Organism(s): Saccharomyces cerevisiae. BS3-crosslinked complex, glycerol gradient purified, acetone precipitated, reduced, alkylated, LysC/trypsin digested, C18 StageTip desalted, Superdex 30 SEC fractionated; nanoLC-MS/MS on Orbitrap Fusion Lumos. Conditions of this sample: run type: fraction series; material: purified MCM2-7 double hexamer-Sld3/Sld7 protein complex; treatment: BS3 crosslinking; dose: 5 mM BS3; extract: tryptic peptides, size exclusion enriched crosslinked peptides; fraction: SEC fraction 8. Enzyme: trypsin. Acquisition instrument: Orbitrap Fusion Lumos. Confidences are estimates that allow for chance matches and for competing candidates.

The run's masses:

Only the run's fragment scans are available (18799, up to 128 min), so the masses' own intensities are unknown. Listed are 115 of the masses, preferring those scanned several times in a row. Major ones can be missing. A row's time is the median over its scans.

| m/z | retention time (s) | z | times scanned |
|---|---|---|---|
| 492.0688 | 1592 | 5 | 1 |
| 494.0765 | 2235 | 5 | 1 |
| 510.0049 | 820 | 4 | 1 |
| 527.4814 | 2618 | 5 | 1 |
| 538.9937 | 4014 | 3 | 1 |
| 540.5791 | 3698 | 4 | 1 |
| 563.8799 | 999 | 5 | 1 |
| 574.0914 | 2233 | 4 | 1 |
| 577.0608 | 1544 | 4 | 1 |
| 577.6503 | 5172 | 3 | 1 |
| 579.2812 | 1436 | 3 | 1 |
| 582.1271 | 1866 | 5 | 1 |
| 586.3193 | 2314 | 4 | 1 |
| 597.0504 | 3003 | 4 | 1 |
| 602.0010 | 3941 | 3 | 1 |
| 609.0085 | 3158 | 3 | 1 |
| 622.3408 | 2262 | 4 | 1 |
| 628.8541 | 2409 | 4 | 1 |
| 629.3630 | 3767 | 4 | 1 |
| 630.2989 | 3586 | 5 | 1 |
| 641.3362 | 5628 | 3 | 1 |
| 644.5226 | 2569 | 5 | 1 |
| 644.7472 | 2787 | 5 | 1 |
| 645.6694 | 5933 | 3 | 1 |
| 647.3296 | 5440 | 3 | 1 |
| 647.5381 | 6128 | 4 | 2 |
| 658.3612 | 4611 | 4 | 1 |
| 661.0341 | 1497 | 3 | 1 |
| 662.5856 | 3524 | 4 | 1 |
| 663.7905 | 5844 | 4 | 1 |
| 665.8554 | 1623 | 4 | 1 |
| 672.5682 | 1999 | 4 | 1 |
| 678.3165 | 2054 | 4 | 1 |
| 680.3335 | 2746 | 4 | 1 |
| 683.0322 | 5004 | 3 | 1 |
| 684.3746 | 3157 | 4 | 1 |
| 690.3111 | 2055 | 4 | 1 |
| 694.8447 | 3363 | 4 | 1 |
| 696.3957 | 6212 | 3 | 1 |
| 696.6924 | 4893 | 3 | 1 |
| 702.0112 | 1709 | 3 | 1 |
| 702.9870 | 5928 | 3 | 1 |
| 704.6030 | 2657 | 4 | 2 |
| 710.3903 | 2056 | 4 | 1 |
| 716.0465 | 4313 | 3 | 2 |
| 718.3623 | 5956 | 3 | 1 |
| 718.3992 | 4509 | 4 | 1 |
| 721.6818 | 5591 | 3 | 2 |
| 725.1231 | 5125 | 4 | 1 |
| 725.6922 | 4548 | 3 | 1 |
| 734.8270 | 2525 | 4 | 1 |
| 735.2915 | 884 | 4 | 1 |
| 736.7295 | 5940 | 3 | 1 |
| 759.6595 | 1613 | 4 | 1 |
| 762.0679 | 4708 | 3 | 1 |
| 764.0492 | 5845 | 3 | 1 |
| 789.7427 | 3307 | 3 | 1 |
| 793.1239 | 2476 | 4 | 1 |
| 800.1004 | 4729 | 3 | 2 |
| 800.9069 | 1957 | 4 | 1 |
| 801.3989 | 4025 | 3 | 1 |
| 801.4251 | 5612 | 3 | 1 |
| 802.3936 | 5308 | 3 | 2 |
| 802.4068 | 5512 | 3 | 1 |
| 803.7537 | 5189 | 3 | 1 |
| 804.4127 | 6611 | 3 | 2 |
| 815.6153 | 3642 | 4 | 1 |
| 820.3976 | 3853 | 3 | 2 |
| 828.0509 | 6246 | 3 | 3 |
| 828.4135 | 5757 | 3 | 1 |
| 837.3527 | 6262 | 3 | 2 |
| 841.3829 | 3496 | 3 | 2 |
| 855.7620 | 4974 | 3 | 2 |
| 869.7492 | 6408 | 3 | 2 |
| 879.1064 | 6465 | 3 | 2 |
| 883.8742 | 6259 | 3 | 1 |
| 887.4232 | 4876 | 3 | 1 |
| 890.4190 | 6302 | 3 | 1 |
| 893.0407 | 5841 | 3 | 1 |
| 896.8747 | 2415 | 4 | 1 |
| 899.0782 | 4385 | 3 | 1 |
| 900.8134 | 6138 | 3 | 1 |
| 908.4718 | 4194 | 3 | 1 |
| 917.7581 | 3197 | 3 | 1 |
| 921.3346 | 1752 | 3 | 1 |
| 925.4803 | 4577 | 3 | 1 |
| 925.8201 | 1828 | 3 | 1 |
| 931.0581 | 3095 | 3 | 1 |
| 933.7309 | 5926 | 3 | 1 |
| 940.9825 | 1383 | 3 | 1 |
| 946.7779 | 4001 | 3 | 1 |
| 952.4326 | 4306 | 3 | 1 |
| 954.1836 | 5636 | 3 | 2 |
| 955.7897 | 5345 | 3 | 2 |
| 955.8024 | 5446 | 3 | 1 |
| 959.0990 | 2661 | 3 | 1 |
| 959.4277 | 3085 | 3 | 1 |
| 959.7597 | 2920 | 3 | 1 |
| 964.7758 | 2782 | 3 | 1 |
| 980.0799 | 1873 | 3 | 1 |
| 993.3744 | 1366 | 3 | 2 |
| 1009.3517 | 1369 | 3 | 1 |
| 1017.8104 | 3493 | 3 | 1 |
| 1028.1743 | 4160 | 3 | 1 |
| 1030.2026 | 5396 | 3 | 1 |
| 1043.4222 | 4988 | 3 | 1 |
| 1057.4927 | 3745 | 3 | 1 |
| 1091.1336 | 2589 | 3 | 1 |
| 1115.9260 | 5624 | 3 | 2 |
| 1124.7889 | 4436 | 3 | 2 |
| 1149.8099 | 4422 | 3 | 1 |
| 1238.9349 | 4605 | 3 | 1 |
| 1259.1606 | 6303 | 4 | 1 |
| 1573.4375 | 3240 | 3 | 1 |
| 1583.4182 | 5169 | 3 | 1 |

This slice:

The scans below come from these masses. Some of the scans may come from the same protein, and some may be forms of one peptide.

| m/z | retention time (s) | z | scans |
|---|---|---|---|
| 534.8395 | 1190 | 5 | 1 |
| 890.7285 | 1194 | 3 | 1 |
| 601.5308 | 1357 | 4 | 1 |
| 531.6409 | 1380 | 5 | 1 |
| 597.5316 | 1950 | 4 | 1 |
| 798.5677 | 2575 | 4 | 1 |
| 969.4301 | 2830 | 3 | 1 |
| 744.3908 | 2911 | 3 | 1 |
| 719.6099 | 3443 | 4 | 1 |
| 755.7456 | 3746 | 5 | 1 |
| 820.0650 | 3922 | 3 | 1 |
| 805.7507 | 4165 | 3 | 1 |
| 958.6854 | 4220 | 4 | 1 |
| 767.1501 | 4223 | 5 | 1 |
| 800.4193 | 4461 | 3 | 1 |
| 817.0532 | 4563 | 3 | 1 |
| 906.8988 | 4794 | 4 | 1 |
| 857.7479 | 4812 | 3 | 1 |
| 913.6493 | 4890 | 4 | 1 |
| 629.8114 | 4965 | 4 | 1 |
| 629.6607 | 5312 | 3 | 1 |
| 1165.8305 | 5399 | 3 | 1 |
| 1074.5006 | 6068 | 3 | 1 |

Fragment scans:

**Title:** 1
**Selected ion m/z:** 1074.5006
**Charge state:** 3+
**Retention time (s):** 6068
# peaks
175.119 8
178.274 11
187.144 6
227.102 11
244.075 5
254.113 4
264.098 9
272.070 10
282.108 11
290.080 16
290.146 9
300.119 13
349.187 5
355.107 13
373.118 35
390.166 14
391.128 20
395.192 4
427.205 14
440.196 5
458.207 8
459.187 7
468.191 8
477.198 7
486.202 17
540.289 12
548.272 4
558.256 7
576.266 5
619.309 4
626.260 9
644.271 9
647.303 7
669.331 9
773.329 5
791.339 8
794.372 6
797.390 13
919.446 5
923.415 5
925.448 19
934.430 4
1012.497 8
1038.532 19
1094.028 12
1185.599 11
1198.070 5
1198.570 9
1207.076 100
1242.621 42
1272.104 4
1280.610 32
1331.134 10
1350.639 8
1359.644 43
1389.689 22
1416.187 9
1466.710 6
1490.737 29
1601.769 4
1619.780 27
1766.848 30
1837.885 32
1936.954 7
Candidate peptides:
#1 EC[Carbamidomethyl]TIGTFPEYSVAFETFGFLQQELHDR (very strong)
Source protein: Cell division control protein 7 (CDC7, P06243)
Annotated peaks:
mz,ion
175.12,y1
227.10,internal PE
272.07,b2-H2O
290.08,b2
290.15,y2
373.12,b3-H2O
390.17,internal PEY
391.13,b3
427.21,y3
477.20,internal PEYS
486.20,b4-H2O
540.29,y4
576.27,internal PEYSV
644.27,b6-H2O
647.30,internal PEYSVA
669.33,y5
791.34,b7-H2O
797.39,y6
919.45,y15 2+
925.45,y7
1012.50,y17 2+
1038.53,y8
1094.03,y18 2+
1185.60,y9
1198.07,y20-H2O 2+
1198.57,y20-NH3 2+
1207.08,y20 2+
1242.62,y10
1272.10,y21-NH3 2+
1280.61,y21 2+
1331.13,y22 2+
1350.64,y23-H2O 2+
1359.64,y23 2+
1389.69,y11
1416.19,y24 2+
1466.71,y25 2+
1490.74,y12
1601.77,y13-H2O
1619.78,y13
1766.85,y14
1837.89,y15
1936.95,y16

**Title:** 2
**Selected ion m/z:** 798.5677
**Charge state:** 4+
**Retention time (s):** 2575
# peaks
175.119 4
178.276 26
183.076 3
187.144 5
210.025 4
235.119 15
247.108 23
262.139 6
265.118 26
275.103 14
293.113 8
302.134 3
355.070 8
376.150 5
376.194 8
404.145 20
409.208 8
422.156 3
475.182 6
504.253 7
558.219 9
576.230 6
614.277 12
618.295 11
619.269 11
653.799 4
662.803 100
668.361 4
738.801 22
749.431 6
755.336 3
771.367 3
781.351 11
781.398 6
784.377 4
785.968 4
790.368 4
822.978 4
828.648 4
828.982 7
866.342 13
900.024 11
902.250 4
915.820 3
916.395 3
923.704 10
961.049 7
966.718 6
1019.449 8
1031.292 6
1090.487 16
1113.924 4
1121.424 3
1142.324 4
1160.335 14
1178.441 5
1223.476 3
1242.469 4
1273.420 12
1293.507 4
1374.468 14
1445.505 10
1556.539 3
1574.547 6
Candidate peptides: unassigned

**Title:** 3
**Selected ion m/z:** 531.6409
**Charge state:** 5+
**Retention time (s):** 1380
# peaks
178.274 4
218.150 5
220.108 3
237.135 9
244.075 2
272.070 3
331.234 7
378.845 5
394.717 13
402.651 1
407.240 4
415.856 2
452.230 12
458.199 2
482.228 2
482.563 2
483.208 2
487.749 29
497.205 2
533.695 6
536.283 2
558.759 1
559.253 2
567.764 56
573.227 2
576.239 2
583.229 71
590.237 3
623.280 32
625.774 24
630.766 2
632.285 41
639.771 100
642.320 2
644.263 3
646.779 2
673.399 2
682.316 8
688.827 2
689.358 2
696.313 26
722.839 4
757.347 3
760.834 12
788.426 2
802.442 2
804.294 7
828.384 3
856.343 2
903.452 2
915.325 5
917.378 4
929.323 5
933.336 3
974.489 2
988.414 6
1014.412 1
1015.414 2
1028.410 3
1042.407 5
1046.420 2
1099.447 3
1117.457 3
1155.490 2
Candidate peptides:
#1 VHK[Acetyl]EC[Carbamidomethyl]C[Carbamidomethyl]HGDLLEC[Carbamidomethyl]ADDRADLAK (strong)
Source protein: Albumin (ALB, P02769, Bos taurus), a common contaminant
Annotated peaks:
mz,ion
218.15,y2
237.14,b2
331.23,y3
378.85,y10 3+
394.72,y7 2+
407.24,b3
452.23,y8 2+
458.20,internal ADDR
487.75,y9 2+
497.21,b7 2+
536.28,b4
558.76,y10-H2O 2+
559.25,y10-NH3 2+
567.76,y10 2+
583.23,b9 2+
623.28,y11-H2O 2+
630.77,b10-H2O 2+
632.29,y11 2+
639.77,b10 2+
673.40,y6
688.83,y12 2+
696.31,b5
760.83,b12 2+
788.43,y7
856.34,b6
903.45,y8
974.49,y9

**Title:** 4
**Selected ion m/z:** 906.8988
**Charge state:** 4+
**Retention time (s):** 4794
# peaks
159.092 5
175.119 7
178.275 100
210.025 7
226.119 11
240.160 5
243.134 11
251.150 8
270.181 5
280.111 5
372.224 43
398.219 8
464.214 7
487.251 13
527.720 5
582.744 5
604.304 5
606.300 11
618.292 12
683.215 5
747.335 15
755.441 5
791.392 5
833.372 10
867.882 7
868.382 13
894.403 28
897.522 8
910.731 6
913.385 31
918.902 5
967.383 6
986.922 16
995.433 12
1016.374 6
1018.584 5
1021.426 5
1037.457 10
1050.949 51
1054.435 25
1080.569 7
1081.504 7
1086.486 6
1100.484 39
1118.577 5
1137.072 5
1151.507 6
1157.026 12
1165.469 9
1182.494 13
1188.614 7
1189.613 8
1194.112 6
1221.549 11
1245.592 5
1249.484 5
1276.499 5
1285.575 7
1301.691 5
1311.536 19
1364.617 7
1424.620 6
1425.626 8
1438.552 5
Candidate peptides:
#1 KYQEEIWSDHYWC[Carbamidomethyl]FQVLEQC[Carbamidomethyl]FEMDPQK at M+1 (very strong)
Source protein: Cell division control protein 7 (CDC7, P06243)
Annotated peaks:
mz,ion
159.09,imm(W)
226.12,internal PQ
243.13,internal EI
372.22,y3
487.25,y4
527.72,y8 2+
582.74,y9-H2O 2+
618.29,y5
747.34,y6
791.39,b6
833.37,b12 2+
894.40,y7
910.73,b20 3+
913.39,b13 2+
986.92,b14 2+
1050.95,b15 2+
1054.44,y8
1100.48,b16 2+
1157.03,b17 2+
1165.47,y9-NH3
1182.49,y9
1221.55,b18 2+
1285.58,b19 2+
1311.54,y10
1424.62,y11
1425.63,y11 iso1

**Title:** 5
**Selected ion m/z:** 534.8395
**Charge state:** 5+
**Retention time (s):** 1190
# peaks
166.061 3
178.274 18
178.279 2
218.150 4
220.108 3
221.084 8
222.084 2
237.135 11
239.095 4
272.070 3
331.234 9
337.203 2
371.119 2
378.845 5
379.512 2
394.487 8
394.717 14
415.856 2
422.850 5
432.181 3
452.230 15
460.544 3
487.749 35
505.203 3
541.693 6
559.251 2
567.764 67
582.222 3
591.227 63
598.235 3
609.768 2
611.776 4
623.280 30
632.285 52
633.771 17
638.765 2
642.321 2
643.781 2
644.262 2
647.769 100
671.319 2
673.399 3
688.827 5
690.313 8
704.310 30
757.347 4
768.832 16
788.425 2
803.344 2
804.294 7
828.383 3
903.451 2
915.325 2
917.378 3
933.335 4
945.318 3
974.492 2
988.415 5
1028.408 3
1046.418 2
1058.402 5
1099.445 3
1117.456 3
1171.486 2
Against scan 3, the neutral mass is about 15.99 Da heavier. Shared peaks include scan 3's y8, y8 2+, y9, y9 2+, y10 2+, y10 3+, y11 2+ and y12 2+. Shifted by that mass, divided by the ion's charge: scan 3's b7 2+ to 505.20, b9 2+ to 591.23, b10 2+ to 647.77, b12 2+ to 768.83.
Candidate peptides:
#1 VHK[Carboxymethyl]EC[Carbamidomethyl]C[Carbamidomethyl]HGDLLEC[Carbamidomethyl]ADDRADLAK (moderate)
Source protein: Albumin (ALB, P02769, Bos taurus), a common contaminant, if the peptide is right
Annotated peaks:
mz,ion
218.15,y2
237.14,b2
331.23,y3
337.20,y6 2+
378.85,y10 3+
394.49,b9 3+
394.72,y7 2+
432.18,b10 3+
452.23,y8 2+
487.75,y9 2+
505.20,b7 2+
559.25,y10-NH3 2+
567.76,y10 2+
582.22,b9-H2O 2+
591.23,b9 2+
623.28,y11-H2O 2+
632.29,y11 2+
638.77,b10-H2O 2+
647.77,b10 2+
673.40,y6
688.83,y12 2+
704.31,b11 2+
768.83,b12 2+
788.43,y7
903.45,y8
974.49,y9

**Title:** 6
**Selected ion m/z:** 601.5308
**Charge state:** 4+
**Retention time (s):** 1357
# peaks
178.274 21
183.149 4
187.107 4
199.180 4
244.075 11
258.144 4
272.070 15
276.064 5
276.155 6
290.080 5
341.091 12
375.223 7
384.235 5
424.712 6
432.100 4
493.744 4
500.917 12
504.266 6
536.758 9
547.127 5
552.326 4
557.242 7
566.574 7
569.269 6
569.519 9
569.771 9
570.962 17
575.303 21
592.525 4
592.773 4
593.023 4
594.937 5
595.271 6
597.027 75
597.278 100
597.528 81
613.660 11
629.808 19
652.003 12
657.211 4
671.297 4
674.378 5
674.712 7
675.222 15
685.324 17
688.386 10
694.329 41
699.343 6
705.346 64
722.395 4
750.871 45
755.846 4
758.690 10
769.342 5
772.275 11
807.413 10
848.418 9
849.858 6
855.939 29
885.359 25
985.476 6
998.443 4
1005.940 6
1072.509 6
Candidate peptides:
#1 EC[Carbamidomethyl]C[Carbamidomethyl]DKPLLEK[Carboxymethyl]SHC[Carbamidomethyl]IAEVEK (moderate)
Source protein: Albumin (ALB, P02769, Bos taurus), a common contaminant, if the peptide is right
Annotated peaks:
mz,ion
258.14,y2-H2O
272.07,b2-H2O
276.06,internal C[Carbamidomethyl]D
276.16,y2
290.08,b2
375.22,y3
424.71,y7 2+
432.10,b3-H2O
500.92,y12 3+
504.27,y4
536.76,y9 2+
547.13,b4-H2O
569.27,y18 4+
569.52,y18 4+ iso1
569.77,y18 4+ iso2
570.96,y14 3+
575.30,y5
597.03,prec-H2O 4+
597.28,prec-NH3 4+
597.53,prec-NH3 4+ iso1
613.66,y15 3+
629.81,y10 2+
652.00,y16 3+
675.22,b5-H2O
685.32,y11-H2O 2+
688.39,y6
694.33,y11 2+
705.35,y17 3+
750.87,y12 2+
758.69,y18 3+
769.34,b12-H2O 2+
772.28,b6-H2O
807.41,y13 2+
848.42,y7
855.94,y14 2+
885.36,b7-H2O
985.48,y8
998.44,b8-H2O
1005.94,b16-H2O 2+
1072.51,y9

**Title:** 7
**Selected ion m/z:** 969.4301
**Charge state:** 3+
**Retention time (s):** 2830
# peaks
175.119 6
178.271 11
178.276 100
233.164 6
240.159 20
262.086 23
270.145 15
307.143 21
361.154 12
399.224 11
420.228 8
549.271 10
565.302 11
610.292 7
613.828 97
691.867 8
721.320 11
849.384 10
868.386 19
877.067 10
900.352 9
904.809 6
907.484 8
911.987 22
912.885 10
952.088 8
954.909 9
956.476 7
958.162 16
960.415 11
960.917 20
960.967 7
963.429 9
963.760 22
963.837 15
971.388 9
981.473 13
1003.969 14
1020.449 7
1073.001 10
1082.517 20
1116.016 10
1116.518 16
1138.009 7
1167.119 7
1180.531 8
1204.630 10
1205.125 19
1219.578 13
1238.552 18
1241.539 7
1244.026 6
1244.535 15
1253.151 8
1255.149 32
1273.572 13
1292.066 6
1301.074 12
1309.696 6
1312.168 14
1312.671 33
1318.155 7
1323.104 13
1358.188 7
Candidate peptides:
#1 TC[Carbamidomethyl]VADESHAGC[Carbamidomethyl]EK[Acetyl]SLHTLFGDELC[Carbamidomethyl]K (strong)
Source protein: Albumin (ALB, P02769, Bos taurus), a common contaminant
Annotated peaks:
mz,ion
262.09,b2
307.14,y2
361.15,b3
420.23,y3
549.27,y4
610.29,y10 2+
721.32,y6
849.38,y22 3+
868.39,y7
900.35,b8
912.89,b16 2+
963.43,prec-H2O 3+
963.76,prec-NH3 3+
971.39,b9
981.47,y8
1003.97,y17 2+
1082.52,y9
1116.02,y19 2+
1116.52,y19 2+ iso1
1180.53,y20 2+
1219.58,y10
1244.03,b22 2+
1244.54,b22 2+ iso1
1273.57,y22 2+
1292.07,b23-NH3 2+
1323.10,y23 2+

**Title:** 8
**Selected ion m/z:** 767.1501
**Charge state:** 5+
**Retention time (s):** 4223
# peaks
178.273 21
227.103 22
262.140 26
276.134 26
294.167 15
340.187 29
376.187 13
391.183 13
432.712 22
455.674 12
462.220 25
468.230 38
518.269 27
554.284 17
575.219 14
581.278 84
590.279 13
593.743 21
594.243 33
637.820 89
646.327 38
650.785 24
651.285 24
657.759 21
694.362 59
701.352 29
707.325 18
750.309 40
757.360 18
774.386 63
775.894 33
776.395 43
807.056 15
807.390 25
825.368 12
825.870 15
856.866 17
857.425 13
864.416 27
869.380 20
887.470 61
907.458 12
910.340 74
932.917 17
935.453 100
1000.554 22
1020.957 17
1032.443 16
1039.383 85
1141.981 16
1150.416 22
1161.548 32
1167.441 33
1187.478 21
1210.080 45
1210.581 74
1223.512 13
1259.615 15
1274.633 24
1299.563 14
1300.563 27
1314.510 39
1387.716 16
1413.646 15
Candidate peptides:
#1 RHPYFYAPELLYYANK[Carboxymethyl]YNGVFQEC[Carbamidomethyl]C[Carbamidomethyl]QAEDK (moderate)
Source protein: Albumin (ALB, P02769, Bos taurus), a common contaminant, if the peptide is right
Annotated peaks:
mz,ion
227.10,internal PE
262.14,y2
276.13,internal FQ
294.17,b2
340.19,internal PEL
391.18,y3
432.71,b6 2+
455.67,y7 2+
462.22,y4
468.23,b7 2+
554.28,b4
575.22,y9-H2O 2+
581.28,b9 2+
590.28,y5
637.82,b10 2+
657.76,y10 2+
694.36,b11 2+
701.35,b5
750.31,y6
775.89,b12 2+
776.40,b12 2+ iso1
807.06,b19 3+
807.39,b19 3+ iso1
857.43,b13 2+
864.42,b6
907.46,a7
910.34,y7
935.45,b7
1039.38,y8
1150.42,y9-NH3
1161.55,b9
1167.44,y9
1210.08,b19 2+
1210.58,b19 2+ iso1
1259.62,b20 2+
1274.63,b10
1314.51,y10
1387.72,b11

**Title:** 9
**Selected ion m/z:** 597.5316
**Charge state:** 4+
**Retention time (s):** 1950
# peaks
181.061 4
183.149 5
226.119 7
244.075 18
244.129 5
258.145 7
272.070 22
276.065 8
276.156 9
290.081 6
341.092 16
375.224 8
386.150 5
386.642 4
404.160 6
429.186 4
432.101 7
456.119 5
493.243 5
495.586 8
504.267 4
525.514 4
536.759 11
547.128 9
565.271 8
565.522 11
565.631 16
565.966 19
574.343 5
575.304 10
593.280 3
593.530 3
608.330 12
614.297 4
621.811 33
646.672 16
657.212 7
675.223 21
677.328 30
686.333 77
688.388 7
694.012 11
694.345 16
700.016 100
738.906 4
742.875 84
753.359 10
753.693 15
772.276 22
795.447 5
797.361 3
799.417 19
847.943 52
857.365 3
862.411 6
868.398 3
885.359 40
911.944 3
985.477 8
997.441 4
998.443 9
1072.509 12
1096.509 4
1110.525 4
Candidate peptides:
#1 EC[Carbamidomethyl]C[Carbamidomethyl]DKPLLEK[Acetyl]SHC[Carbamidomethyl]IAEVEK (strong)
Source protein: Albumin (ALB, P02769, Bos taurus), a common contaminant
Annotated peaks:
mz,ion
244.13,internal DK
258.15,y2-H2O
272.07,b2-H2O
276.07,internal C[Carbamidomethyl]D
276.16,y2
290.08,b2
375.22,y3
386.64,b6-H2O 2+
404.16,internal C[Carbamidomethyl]DK
432.10,b3-H2O
493.24,y8 2+
495.59,y12 3+
504.27,y4
536.76,y9 2+
547.13,b4-H2O
565.27,y18 4+
565.52,y18 4+ iso1
565.63,y14 3+
565.97,y14 3+ iso1
575.30,y5
593.28,prec-NH3 4+
593.53,prec-NH3 4+ iso1
608.33,y15 3+
621.81,y10 2+
646.67,y16 3+
675.22,b5-H2O
677.33,y11-H2O 2+
686.33,y11 2+
688.39,y6
700.02,y17 3+
742.88,y12 2+
753.36,y18 3+
753.69,y18 3+ iso1
772.28,b6-H2O
799.42,y13 2+
847.94,y14 2+
885.36,b7-H2O
985.48,y8
998.44,b8-H2O
1072.51,y9

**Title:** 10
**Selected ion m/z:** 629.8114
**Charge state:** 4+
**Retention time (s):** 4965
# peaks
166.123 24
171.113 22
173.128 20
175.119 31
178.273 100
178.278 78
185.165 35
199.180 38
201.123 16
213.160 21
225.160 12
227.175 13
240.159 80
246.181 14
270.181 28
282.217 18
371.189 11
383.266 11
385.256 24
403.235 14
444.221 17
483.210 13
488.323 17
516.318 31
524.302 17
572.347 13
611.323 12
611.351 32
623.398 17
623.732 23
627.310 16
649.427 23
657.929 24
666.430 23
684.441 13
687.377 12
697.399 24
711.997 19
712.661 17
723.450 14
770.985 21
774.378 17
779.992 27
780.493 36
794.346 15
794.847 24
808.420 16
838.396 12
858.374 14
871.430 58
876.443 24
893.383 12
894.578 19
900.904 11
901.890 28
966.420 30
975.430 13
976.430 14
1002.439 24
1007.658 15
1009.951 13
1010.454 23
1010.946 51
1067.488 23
Candidate peptides: no confident match

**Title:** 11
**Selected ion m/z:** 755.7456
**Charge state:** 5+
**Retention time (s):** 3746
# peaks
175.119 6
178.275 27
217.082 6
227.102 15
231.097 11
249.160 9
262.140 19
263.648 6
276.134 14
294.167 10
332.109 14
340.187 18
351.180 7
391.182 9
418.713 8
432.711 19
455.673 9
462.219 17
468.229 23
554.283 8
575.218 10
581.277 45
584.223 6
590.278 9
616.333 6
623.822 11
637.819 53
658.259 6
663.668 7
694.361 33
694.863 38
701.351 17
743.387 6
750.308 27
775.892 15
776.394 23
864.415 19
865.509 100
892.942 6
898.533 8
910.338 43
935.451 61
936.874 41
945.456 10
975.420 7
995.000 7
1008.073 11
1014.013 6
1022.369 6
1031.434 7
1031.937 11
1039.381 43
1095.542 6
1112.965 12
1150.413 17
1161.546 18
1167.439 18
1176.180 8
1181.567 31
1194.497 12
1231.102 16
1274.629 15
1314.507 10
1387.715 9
Candidate peptides:
#1 RHPYFYAPELLYYANKYN[Deamidated]GVFQEC[Carbamidomethyl]C[Carbamidomethyl]QAEDK (strong)
Source protein: Albumin (ALB, P02769, Bos taurus), a common contaminant
Annotated peaks:
mz,ion
227.10,internal PE
262.14,y2
276.13,internal FQ
294.17,b2
340.19,internal PEL
351.18,b5 2+
391.18,y3
432.71,b6 2+
455.67,y7 2+
462.22,y4
468.23,b7 2+
554.28,b4
575.22,y9-H2O 2+
581.28,b9 2+
584.22,y9 2+
590.28,y5
616.33,internal PELLY
637.82,b10 2+
694.36,b11 2+
694.86,b11 2+ iso1
701.35,b5
750.31,y6
775.89,b12 2+
776.39,b12 2+ iso1
864.42,b6
892.94,b14 2+
910.34,y7
935.45,b7
1014.01,b16 2+
1031.43,y17 2+
1031.94,y17 2+ iso1
1039.38,y8
1095.54,b17 2+
1112.97,y18 2+
1150.41,y9-NH3
1161.55,b9
1167.44,y9
1181.57,b19 2+
1194.50,y19 2+
1231.10,b20 2+
1274.63,b10
1314.51,y10
1387.72,b11

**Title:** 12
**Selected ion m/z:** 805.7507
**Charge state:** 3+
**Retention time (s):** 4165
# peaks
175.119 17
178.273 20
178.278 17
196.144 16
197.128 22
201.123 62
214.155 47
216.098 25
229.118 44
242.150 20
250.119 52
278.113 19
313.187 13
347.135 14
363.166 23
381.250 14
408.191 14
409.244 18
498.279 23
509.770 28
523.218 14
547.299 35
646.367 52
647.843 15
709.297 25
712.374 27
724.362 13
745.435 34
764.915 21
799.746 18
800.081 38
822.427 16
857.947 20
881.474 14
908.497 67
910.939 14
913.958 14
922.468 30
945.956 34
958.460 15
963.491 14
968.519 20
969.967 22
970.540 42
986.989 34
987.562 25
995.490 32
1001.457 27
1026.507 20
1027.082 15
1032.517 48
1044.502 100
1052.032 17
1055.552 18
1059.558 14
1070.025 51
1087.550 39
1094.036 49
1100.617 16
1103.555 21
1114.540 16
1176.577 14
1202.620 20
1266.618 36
Candidate peptides:
#1 QIAIVASTDHIYAPLLWDNM[Oxidation]K (very strong)
Source protein: Origin recognition complex subunit 2 (ORC2, P32833)
Annotated peaks:
mz,ion
214.16,a2
242.15,b2
313.19,b3
408.19,y3
409.24,b4-NH3
509.77,b10-H2O 2+
523.22,y4
647.84,b12-H2O 2+
709.30,y5
799.75,prec-H2O 3+
800.08,prec-NH3 3+
881.47,b9-H2O
913.96,y16-CH4SO 2+
945.96,y16 2+
963.49,y17-CH4SO 2+
968.52,y8-CH4SO
995.49,y17 2+
1032.52,y8
1052.03,y18 2+
1055.55,y19-CH4SO 2+
1087.55,y19 2+
1103.56,y9
1202.62,y10-CH4SO
1266.62,y10

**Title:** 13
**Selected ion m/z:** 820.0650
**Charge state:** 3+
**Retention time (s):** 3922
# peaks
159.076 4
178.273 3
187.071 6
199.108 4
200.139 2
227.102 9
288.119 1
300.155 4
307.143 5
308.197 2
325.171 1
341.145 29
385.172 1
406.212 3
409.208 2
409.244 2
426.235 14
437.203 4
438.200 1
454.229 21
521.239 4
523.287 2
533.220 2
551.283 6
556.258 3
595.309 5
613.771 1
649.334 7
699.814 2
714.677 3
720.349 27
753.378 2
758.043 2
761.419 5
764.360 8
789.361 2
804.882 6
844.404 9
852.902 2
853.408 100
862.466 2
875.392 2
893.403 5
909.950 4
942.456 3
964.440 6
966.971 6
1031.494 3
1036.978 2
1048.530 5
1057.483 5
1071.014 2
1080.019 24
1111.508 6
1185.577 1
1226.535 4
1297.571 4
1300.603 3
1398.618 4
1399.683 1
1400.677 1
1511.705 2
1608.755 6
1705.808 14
Candidate peptides:
#1 DAIPENLPPLTADFAEDKDVC[Carbamidomethyl]K (very strong)
Source protein: Albumin (ALB, P02769, Bos taurus), a common contaminant
Annotated peaks:
mz,ion
159.08,a2
187.07,b2
199.11,internal PE-CO
227.10,internal PE
288.12,internal TAD
300.16,b3
307.14,y2
308.20,internal LPP
325.17,y5 2+
341.15,internal PEN
406.21,y3
409.24,internal PPLT
438.20,y7-H2O 2+
454.23,internal IPEN
521.24,y4
551.28,internal PENLP
556.26,y9 2+
595.31,internal PPLTAD
613.77,y10 2+
649.33,y5
699.81,y12 2+
720.35,y19 3+
753.38,b7
758.04,y20 3+
764.36,y6
804.88,y14 2+
844.40,y15-H2O 2+
853.41,y15 2+
875.39,y7-H2O
893.40,y7
909.95,y16 2+
964.44,y8
966.97,y17 2+
1031.49,y18 2+
1071.01,y19-H2O 2+
1080.02,y19 2+
1111.51,y9
1226.54,y10
1297.57,y11
1398.62,y12
1511.71,y13
1608.76,y14
1705.81,y15

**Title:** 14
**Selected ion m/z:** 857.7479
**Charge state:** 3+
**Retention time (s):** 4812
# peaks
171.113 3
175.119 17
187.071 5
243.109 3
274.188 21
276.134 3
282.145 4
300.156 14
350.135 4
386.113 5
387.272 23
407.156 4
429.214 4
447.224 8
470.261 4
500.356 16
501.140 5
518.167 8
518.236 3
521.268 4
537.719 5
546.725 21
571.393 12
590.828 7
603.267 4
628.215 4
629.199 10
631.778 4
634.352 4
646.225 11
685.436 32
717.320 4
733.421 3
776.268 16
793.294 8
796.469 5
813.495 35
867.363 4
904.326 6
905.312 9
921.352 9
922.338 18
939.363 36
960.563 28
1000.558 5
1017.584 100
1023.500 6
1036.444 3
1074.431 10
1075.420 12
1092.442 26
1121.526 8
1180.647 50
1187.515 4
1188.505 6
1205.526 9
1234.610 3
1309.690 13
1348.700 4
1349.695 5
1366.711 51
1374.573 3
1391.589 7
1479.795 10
Candidate peptides:
#1 QNC[Carbamidomethyl]DQFEK[Acetyl]LGEYGFQNALIVR (strong)
Source protein: Albumin (ALB, P02769, Bos taurus), a common contaminant
Annotated peaks:
mz,ion
171.11,internal LG
175.12,y1
187.07,internal GE
243.11,b2
274.19,y2
276.13,internal QF
282.15,internal EK[Acetyl]-H2O
300.16,internal EK[Acetyl]
350.14,internal GEY
386.11,b3-NH3
387.27,y3
407.16,internal GEYG
429.21,internal FEK[Acetyl]-H2O
447.22,internal FEK[Acetyl]
470.26,internal EK[Acetyl]LG
500.36,y4
501.14,b4-NH3
518.17,b4
537.72,b8-H2O 2+
546.73,b8 2+
571.39,y5
590.83,y10 2+
603.27,b9 2+
628.22,b5-H2O
629.20,b5-NH3
631.78,b10 2+
646.23,b5
685.44,y6
776.27,b6-NH3
793.29,b6
796.47,y7-NH3
813.50,y7
904.33,b7-H2O
905.31,b7-NH3
922.34,b7
960.56,y8
1000.56,y9-NH3
1017.58,y9
1036.44,b17 2+
1074.43,b8-H2O
1075.42,b8-NH3
1092.44,b8
1180.65,y10
1187.52,b9-H2O
1188.51,b9-NH3
1205.53,b9
1309.69,y11
1348.70,y12-H2O
1349.70,y12-NH3
1366.71,y12
1374.57,b11-NH3
1391.59,b11
1479.80,y13

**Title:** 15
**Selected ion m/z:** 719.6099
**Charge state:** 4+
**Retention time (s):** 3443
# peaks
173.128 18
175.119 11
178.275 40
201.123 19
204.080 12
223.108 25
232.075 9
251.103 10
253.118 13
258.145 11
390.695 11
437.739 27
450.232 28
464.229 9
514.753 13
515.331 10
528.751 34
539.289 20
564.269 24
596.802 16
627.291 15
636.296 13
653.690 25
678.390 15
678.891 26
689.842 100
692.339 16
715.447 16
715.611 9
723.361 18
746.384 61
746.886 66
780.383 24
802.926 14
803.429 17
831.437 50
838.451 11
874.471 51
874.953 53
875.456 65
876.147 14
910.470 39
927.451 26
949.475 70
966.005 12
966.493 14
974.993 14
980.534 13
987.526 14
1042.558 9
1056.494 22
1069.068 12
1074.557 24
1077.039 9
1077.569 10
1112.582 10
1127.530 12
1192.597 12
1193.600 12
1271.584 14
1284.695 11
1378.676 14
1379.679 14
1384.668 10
Candidate peptides:
#1 C[Carbamidomethyl]AALHGLGFEASGLIWDKPNGYSNGLK (very strong)
Source protein: Cell division control protein 7 (CDC7, P06243)
Annotated peaks:
mz,ion
204.08,a2
223.11,internal YS-CO
232.08,b2
251.10,internal YS
258.15,internal SGL
390.70,b8 2+
464.23,b9 2+
528.75,b10 2+
539.29,y10 2+
564.27,b11 2+
596.80,y11 2+
627.29,b13-H2O 2+
636.30,b13 2+
689.84,y12 2+
723.36,b7
746.38,y13 2+
746.89,y13 2+ iso1
780.38,b8
802.93,y14 2+
803.43,y14 2+ iso1
831.44,y15 2+
874.95,y16 2+
875.46,y16 2+ iso1
910.47,y17 2+
927.45,b9
949.48,y9
974.99,y18 2+
1056.49,b10
1077.04,y20 2+
1077.57,y10
1127.53,b11
1192.60,y11
1193.60,y11 iso1
1271.58,b13
1378.68,y12
1379.68,y12 iso1
1384.67,b14

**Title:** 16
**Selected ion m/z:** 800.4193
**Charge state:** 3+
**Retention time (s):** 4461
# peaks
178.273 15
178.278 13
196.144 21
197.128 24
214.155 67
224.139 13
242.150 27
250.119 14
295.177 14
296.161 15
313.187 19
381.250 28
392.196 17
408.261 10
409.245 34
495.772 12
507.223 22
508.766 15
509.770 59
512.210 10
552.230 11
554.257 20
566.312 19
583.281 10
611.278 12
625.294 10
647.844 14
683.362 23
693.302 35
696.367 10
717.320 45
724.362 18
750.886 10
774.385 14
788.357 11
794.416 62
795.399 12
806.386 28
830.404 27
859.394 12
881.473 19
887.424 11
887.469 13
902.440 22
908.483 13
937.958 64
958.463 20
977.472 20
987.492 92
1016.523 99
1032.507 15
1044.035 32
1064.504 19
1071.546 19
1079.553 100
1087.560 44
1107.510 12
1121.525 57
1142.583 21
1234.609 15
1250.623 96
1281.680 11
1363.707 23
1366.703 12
Against scan 12, this peptide measures about 15.99 Da lighter. Recurring here: scan 12's b2 and b3. Shifted by that mass: scan 12's y3 to 392.20, y4 to 507.22, y5 to 693.30, y8 to 1016.52, y9 to 1087.56.
Candidate peptides:
#1 QIAIVASTDHIYAPLLWDNMK (very strong)
Source protein: Origin recognition complex subunit 2 (ORC2, P32833)
Annotated peaks:
mz,ion
214.16,a2
224.14,b2-H2O
242.15,b2
295.18,b3-H2O
296.16,b3-NH3
313.19,b3
392.20,y3
408.26,b4-H2O
409.25,b4-NH3
507.22,y4
508.77,y8 2+
509.77,b10-H2O 2+
566.31,b11-H2O 2+
647.84,b12-H2O 2+
683.36,b13-H2O 2+
693.30,y5
750.89,y12 2+
794.42,prec-H2O 3+
806.39,y6
881.47,b9-H2O
902.44,y15 2+
937.96,y16 2+
987.49,y17 2+
1016.52,y8
1044.04,y18 2+
1079.55,y19 2+
1087.56,y9
1250.62,y10
1363.71,y11
1366.70,b13-NH3

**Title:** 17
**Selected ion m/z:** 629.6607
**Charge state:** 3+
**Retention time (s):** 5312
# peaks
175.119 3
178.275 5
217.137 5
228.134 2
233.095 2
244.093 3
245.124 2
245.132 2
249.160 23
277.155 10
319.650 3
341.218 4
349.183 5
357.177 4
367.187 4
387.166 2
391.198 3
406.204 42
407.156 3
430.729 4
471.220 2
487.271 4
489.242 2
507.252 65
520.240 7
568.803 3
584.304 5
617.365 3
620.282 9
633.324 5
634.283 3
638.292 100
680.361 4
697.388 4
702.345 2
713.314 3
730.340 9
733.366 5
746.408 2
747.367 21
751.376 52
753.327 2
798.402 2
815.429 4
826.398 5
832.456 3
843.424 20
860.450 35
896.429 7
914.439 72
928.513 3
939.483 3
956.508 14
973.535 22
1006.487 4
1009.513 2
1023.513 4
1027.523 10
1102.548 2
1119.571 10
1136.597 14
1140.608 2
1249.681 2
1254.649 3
Candidate peptides:
#1 IYNELNLLYIMTGSSR (very strong)
Source protein: Cell division control protein 7 (CDC7, P06243)
Annotated peaks:
mz,ion
175.12,y1
217.14,internal IM-CO
228.13,internal LN
233.10,internal MT
244.09,internal NE
245.12,y2-NH3
245.13,internal IM
249.16,a2
277.16,b2
319.65,y6 2+
341.22,internal LNL
349.18,y3
357.18,internal NEL
367.19,y7-H2O 2+
391.20,b3
406.20,y4
407.16,internal YNE
471.22,internal NELN
489.24,y5-H2O
507.25,y5
520.24,b4
620.28,y6-H2O
633.32,b5
638.29,y6
730.34,b6-NH3
733.37,y7-H2O
747.37,b6
751.38,y7
832.46,a7
843.42,b7-NH3
860.45,b7
896.43,y8-H2O
914.44,y8
956.51,b8-NH3
973.54,b8
1009.51,y9-H2O
1027.52,y9
1119.57,b9-NH3
1136.60,b9
1140.61,y10
1249.68,b10
1254.65,y11

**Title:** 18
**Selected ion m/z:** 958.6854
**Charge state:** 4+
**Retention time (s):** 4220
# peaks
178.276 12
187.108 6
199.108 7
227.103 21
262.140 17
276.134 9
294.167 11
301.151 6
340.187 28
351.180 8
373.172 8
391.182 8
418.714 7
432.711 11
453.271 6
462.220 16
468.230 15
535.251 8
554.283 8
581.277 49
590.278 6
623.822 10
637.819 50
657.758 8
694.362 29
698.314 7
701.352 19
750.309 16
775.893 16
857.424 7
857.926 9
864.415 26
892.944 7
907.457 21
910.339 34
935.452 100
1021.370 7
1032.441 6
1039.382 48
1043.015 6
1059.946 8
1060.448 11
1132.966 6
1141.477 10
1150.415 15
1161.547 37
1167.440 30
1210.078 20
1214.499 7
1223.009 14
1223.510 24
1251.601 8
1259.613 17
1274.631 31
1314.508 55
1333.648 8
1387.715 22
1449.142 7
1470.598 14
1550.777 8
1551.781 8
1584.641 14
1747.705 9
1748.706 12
Against scan 11, this peptide measures about 57.02 Da heavier. Recurring here: scan 11's y3, y4, y5, y6, y7, y8, y9 and y10. Moved by the same mass, divided by the ion's charge: scan 11's b19 2+ to 1210.08, b20 2+ to 1259.61, y17 2+ to 1059.95, y18 2+ to 1141.48, y19 2+ to 1223.01.
Candidate peptides:
#1 RHPYFYAPELLYYANK[Carboxymethyl]YNGVFQEC[Carbamidomethyl]C[Carbamidomethyl]QAEDK (moderate)
Source protein: Albumin (ALB, P02769, Bos taurus), a common contaminant, if the peptide is right
Annotated peaks:
mz,ion
187.11,b3-H2O 2+
199.11,internal PE-CO
227.10,internal PE
262.14,y2
276.13,internal FQ
294.17,b2
301.15,internal NK[Carboxymethyl]
340.19,internal PEL
351.18,b5 2+
373.17,y3-H2O
391.18,y3
432.71,b6 2+
453.27,internal PELL
462.22,y4
468.23,b7 2+
535.25,internal YANK[Carboxymethyl]
554.28,b4
581.28,b9 2+
590.28,y5
637.82,b10 2+
657.76,y10 2+
694.36,b11 2+
701.35,b5
750.31,y6
775.89,b12 2+
857.42,b13 2+
857.93,b13 2+ iso1
864.42,b6
892.94,b14 2+
907.46,a7
910.34,y7
935.45,b7
1021.37,y8-H2O
1039.38,y8
1043.02,b16 2+
1059.95,y17 2+
1060.45,y17 2+ iso1
1132.97,y18-NH3 2+
1141.48,y18 2+
1150.42,y9-NH3
1161.55,b9
1167.44,y9
1210.08,b19 2+
1214.50,y19-NH3 2+
1223.01,y19 2+
1223.51,y19 2+ iso1
1259.61,b20 2+
1274.63,b10
1314.51,y10
1387.72,b11
1449.14,y23 2+
1470.60,y12
1550.78,b12
1551.78,b12 iso1
1584.64,y13
1747.71,y14
1748.71,y14 iso1

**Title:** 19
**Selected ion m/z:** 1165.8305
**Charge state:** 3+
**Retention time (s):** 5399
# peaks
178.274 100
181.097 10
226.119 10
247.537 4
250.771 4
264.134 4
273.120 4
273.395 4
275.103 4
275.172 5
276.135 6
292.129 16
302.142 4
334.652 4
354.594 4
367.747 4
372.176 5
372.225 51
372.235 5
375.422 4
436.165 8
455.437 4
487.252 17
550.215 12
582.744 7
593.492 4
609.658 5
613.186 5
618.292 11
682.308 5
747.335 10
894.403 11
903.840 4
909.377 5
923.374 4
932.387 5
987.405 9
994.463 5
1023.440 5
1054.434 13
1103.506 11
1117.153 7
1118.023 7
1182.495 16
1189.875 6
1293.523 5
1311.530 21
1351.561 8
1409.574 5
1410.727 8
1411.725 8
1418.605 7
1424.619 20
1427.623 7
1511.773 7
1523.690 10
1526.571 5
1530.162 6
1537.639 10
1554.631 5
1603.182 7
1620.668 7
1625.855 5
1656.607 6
Candidate peptides:
#1 YQEEIWSDHYWC[Carbamidomethyl]FQVLEQC[Carbamidomethyl]FEMDPQK (very strong)
Source protein: Cell division control protein 7 (CDC7, P06243)
Annotated peaks:
mz,ion
226.12,internal PQ
264.13,a2
275.10,b2-NH3
275.17,y2
276.14,internal FQ
292.13,b2
372.18,internal EEI
372.23,y3
436.17,internal C[Carbamidomethyl]FQ
487.25,y4
550.22,b4
582.74,y9-H2O 2+
618.29,y5
747.34,y6
894.40,y7
1054.43,y8
1182.50,y9
1293.52,y10-H2O
1311.53,y10
1351.56,b10
1424.62,y11
1523.69,y12
1537.64,b11

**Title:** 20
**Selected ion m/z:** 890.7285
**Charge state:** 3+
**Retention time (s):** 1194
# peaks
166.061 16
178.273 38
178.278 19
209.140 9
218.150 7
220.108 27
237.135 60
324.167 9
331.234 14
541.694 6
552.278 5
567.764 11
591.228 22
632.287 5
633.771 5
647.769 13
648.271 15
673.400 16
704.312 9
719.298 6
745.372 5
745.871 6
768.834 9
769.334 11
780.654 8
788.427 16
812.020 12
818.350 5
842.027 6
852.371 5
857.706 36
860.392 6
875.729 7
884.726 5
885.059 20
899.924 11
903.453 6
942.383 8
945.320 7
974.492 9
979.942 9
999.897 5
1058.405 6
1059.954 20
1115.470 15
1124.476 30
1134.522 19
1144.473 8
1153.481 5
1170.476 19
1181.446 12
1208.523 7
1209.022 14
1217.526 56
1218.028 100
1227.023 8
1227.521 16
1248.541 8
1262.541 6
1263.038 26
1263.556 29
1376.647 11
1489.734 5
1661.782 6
Compared with scan 3, this peptide measures about 16.00 Da heavier. Shared peaks include scan 3's y2, y3, y6, y7, y8, y9, y10 2+ and y11 2+. Moved by the same mass, divided by the ion's charge: that scan's b4 to 552.28, b9 2+ to 591.23, b10 2+ to 647.77, b12 2+ to 768.83.
Candidate peptides:
#1 VHK[Carboxymethyl]EC[Carbamidomethyl]C[Carbamidomethyl]HGDLLEC[Carbamidomethyl]ADDRADLAK (moderate)
Source protein: Albumin (ALB, P02769, Bos taurus), a common contaminant, if the peptide is right
Annotated peaks:
mz,ion
209.14,a2
218.15,y2
237.14,b2
324.17,internal HK[Carboxymethyl]
331.23,y3
552.28,b4
567.76,y10 2+
591.23,b9 2+
632.29,y11 2+
647.77,b10 2+
648.27,b10 2+ iso1
673.40,y6
704.31,b11 2+
745.37,y13 2+
745.87,y13 2+ iso1
768.83,b12 2+
769.33,b12 2+ iso1
788.43,y7
812.02,y20 3+
857.71,y21 3+
884.73,prec-H2O 3+
885.06,prec-NH3 3+
899.92,y16 2+
903.45,y8
974.49,y9
979.94,y17 2+
1059.95,y18 2+
1115.47,y19-H2O 2+
1124.48,y19 2+
1134.52,y10
1170.48,b19 2+
1181.45,b9
1208.52,y20-H2O 2+
1209.02,y20-NH3 2+
1217.53,y20 2+
1218.03,y20 2+ iso1
1227.02,b20 2+
1227.52,b20 2+ iso1
1262.54,b21 2+
1263.56,y11
1376.65,y12
1489.73,y13
1661.78,y15

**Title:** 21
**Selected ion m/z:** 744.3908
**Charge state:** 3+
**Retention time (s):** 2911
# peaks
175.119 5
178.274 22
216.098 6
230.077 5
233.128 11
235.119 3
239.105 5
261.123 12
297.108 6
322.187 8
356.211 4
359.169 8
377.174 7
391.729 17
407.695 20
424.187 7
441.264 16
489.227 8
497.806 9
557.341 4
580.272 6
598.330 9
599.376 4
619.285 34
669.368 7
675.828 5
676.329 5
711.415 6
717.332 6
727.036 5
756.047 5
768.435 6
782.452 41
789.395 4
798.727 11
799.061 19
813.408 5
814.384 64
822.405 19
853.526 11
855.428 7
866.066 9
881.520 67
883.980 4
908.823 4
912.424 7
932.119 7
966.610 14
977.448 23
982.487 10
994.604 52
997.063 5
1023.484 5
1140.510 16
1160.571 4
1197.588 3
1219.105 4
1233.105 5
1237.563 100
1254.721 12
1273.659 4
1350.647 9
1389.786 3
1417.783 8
Candidate peptides:
#1 VRDQVIAVLPYYPHEEFR (very strong)
Source protein: Cell division control protein 7 (CDC7, P06243)
Annotated peaks:
mz,ion
175.12,y1
233.13,internal PY-CO
235.12,internal PH
261.12,internal PY
322.19,y2
356.21,b6 2+
359.17,y5 2+
391.73,b7 2+
407.70,y6 2+
424.19,internal PYY
441.26,b8 2+
489.23,y7 2+
497.81,b9 2+
580.27,y4
598.33,b5
619.29,y9 2+
675.83,y10 2+
676.33,y10 2+ iso1
711.42,b6
717.33,y5
782.45,b7
814.38,y6
853.53,a8
881.52,b8
966.61,a9
977.45,y7
994.60,b9
1140.51,y8
1237.56,y9
1254.72,b11
1350.65,y10
1389.79,a12
1417.78,b12

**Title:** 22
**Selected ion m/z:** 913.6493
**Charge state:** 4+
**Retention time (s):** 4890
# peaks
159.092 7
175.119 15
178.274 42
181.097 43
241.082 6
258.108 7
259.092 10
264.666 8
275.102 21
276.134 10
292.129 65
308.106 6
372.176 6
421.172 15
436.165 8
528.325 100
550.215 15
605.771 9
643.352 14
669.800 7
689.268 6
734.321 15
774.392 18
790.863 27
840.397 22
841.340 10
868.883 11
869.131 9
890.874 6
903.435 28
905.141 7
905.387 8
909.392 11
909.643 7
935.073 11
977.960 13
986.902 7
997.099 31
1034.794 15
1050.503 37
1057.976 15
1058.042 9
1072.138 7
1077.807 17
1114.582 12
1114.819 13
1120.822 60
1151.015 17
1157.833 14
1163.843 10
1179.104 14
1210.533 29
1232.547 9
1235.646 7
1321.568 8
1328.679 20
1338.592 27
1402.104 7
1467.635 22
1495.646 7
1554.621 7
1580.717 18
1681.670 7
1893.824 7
Relative to scan 19, the neutral mass is about 156.10 Da heavier. Shared peaks include that scan's b2 and b4. Moved by the same mass: scan 19's y3 to 528.33 (y4 here), y4 to 643.35 (y5 here), y5 to 774.39 (y6 here), y6 to 903.44 (y7 here), y7 to 1050.50 (y8 here).
Candidate peptides:
#1 YQEEIWSDHYWC[Carbamidomethyl]FQVLEQC[Carbamidomethyl]FEMDPQKR (very strong)
Source protein: Cell division control protein 7 (CDC7, P06243)
Annotated peaks:
mz,ion
159.09,imm(W)
175.12,y1
241.08,internal EE-H2O
258.11,internal QE
259.09,internal EE
264.67,y4 2+
275.10,b2-NH3
276.13,internal FQ
292.13,b2
308.11,internal C[Carbamidomethyl]F
372.18,internal EEI
421.17,b3
436.17,internal C[Carbamidomethyl]FQ
528.33,y4
550.22,b4
605.77,y9 2+
643.35,y5
669.80,y10 2+
734.32,y11 2+
774.39,y6
790.86,y12 2+
840.40,y13 2+
903.44,y7
909.39,prec-NH3 4+
909.64,prec-NH3 4+ iso1
935.07,y21 3+
977.96,y15 2+
986.90,b14 2+
997.10,y22 3+
1034.79,y23 3+
1050.50,y8
1057.98,y16 2+
1077.81,y24 3+
1120.82,y25 3+
1151.02,y17 2+
1210.53,y9
1232.55,y18 2+
1321.57,y10-NH3
1338.59,y10
1402.10,y21 2+
1467.64,y11
1580.72,y12

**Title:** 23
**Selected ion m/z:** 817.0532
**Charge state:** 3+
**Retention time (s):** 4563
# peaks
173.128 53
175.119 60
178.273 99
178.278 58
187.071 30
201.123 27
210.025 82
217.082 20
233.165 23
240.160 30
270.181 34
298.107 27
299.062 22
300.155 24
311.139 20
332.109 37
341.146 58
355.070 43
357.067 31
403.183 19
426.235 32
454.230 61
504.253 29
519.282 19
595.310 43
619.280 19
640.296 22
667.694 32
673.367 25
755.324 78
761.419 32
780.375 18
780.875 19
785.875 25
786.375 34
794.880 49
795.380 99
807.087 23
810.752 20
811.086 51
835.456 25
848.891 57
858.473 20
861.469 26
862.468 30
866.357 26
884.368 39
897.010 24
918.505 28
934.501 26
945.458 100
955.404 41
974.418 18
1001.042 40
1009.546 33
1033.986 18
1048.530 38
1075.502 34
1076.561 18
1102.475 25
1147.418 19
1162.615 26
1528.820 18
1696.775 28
Candidate peptides:
#1 DAIPENLPPLTADFAEDKDVC[Trioxidation]K (weak)
Source protein: Albumin (ALB, P02769, Bos taurus), a common contaminant, if the peptide is right
Annotated peaks:
mz,ion
187.07,b2
298.11,y2
300.16,b3
640.30,b6
755.32,y6
848.89,y15 2+
866.36,y7-H2O
884.37,y7
955.40,y8
1075.50,y19 2+
1102.48,y9
1696.78,y15

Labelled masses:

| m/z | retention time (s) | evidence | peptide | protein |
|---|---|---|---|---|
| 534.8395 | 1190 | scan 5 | VHK[Carboxymethyl]EC[Carbamidomethyl]C[Carbamidomethyl]HGDLLEC[Carbamidomethyl]ADDRADLAK (uncertain) | ALB of Bos taurus, a contaminant, if the peptide is right |
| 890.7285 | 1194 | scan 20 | VHK[Carboxymethyl]EC[Carbamidomethyl]C[Carbamidomethyl]HGDLLEC[Carbamidomethyl]ADDRADLAK (uncertain) | ALB of Bos taurus, a contaminant, if the peptide is right |
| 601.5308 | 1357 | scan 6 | EC[Carbamidomethyl]C[Carbamidomethyl]DKPLLEK[Carboxymethyl]SHC[Carbamidomethyl]IAEVEK (uncertain) | ALB of Bos taurus, a contaminant, if the peptide is right |
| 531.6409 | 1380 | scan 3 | VHK[Acetyl]EC[Carbamidomethyl]C[Carbamidomethyl]HGDLLEC[Carbamidomethyl]ADDRADLAK | ALB of Bos taurus, a contaminant |
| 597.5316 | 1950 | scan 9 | EC[Carbamidomethyl]C[Carbamidomethyl]DKPLLEK[Acetyl]SHC[Carbamidomethyl]IAEVEK | ALB of Bos taurus, a contaminant |
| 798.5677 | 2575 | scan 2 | no label | - |
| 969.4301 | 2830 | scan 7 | TC[Carbamidomethyl]VADESHAGC[Carbamidomethyl]EK[Acetyl]SLHTLFGDELC[Carbamidomethyl]K | ALB of Bos taurus, a contaminant |
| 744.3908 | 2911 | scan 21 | VRDQVIAVLPYYPHEEFR | CDC7 |
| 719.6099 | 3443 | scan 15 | C[Carbamidomethyl]AALHGLGFEASGLIWDKPNGYSNGLK | CDC7 |
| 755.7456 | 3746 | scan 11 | RHPYFYAPELLYYANKYN[Deamidated]GVFQEC[Carbamidomethyl]C[Carbamidomethyl]QAEDK | ALB of Bos taurus, a contaminant |
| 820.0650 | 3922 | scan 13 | DAIPENLPPLTADFAEDKDVC[Carbamidomethyl]K | ALB of Bos taurus, a contaminant |
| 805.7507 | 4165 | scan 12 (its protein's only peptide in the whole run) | QIAIVASTDHIYAPLLWDNM[Oxidation]K | ORC2 (rests on one peptide) |
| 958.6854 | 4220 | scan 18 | RHPYFYAPELLYYANK[Carboxymethyl]YNGVFQEC[Carbamidomethyl]C[Carbamidomethyl]QAEDK (uncertain) | ALB of Bos taurus, a contaminant, if the peptide is right |
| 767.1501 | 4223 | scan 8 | RHPYFYAPELLYYANK[Carboxymethyl]YNGVFQEC[Carbamidomethyl]C[Carbamidomethyl]QAEDK (uncertain) | ALB of Bos taurus, a contaminant, if the peptide is right |
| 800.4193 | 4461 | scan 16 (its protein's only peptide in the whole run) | QIAIVASTDHIYAPLLWDNMK | ORC2 (rests on one peptide) |
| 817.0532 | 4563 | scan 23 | DAIPENLPPLTADFAEDKDVC[Trioxidation]K (only a guess) | ALB of Bos taurus, a contaminant, if the peptide is right |
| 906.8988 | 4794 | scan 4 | KYQEEIWSDHYWC[Carbamidomethyl]FQVLEQC[Carbamidomethyl]FEMDPQK at M+1 | CDC7 |
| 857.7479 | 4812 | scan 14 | QNC[Carbamidomethyl]DQFEK[Acetyl]LGEYGFQNALIVR | ALB of Bos taurus, a contaminant |
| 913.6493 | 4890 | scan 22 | YQEEIWSDHYWC[Carbamidomethyl]FQVLEQC[Carbamidomethyl]FEMDPQKR | CDC7 |
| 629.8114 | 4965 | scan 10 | no label | - |
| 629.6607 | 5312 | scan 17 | IYNELNLLYIMTGSSR | CDC7 |
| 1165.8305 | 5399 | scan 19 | YQEEIWSDHYWC[Carbamidomethyl]FQVLEQC[Carbamidomethyl]FEMDPQK | CDC7 |
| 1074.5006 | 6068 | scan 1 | EC[Carbamidomethyl]TIGTFPEYSVAFETFGFLQQELHDR | CDC7 |

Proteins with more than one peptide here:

- Scans 1, 4, 15, 17, 19, 21 and 22: 7 peptides of Cell division control protein 7 (CDC7, P06243). These scans cover residues 87-102, 112-129, 344-370, 380-406 and 430-457 of its 507 residues.
- Scans 3, 7, 9, 11, 13 and 14: 6 peptides of Albumin (ALB, P02769, Bos taurus), a common contaminant. These scans cover residues 76-100, 168-197, 264-285, 300-340 and 413-433 of its 607 residues. Scans 5, 6, 8, 18, 20 and 23 may belong here too.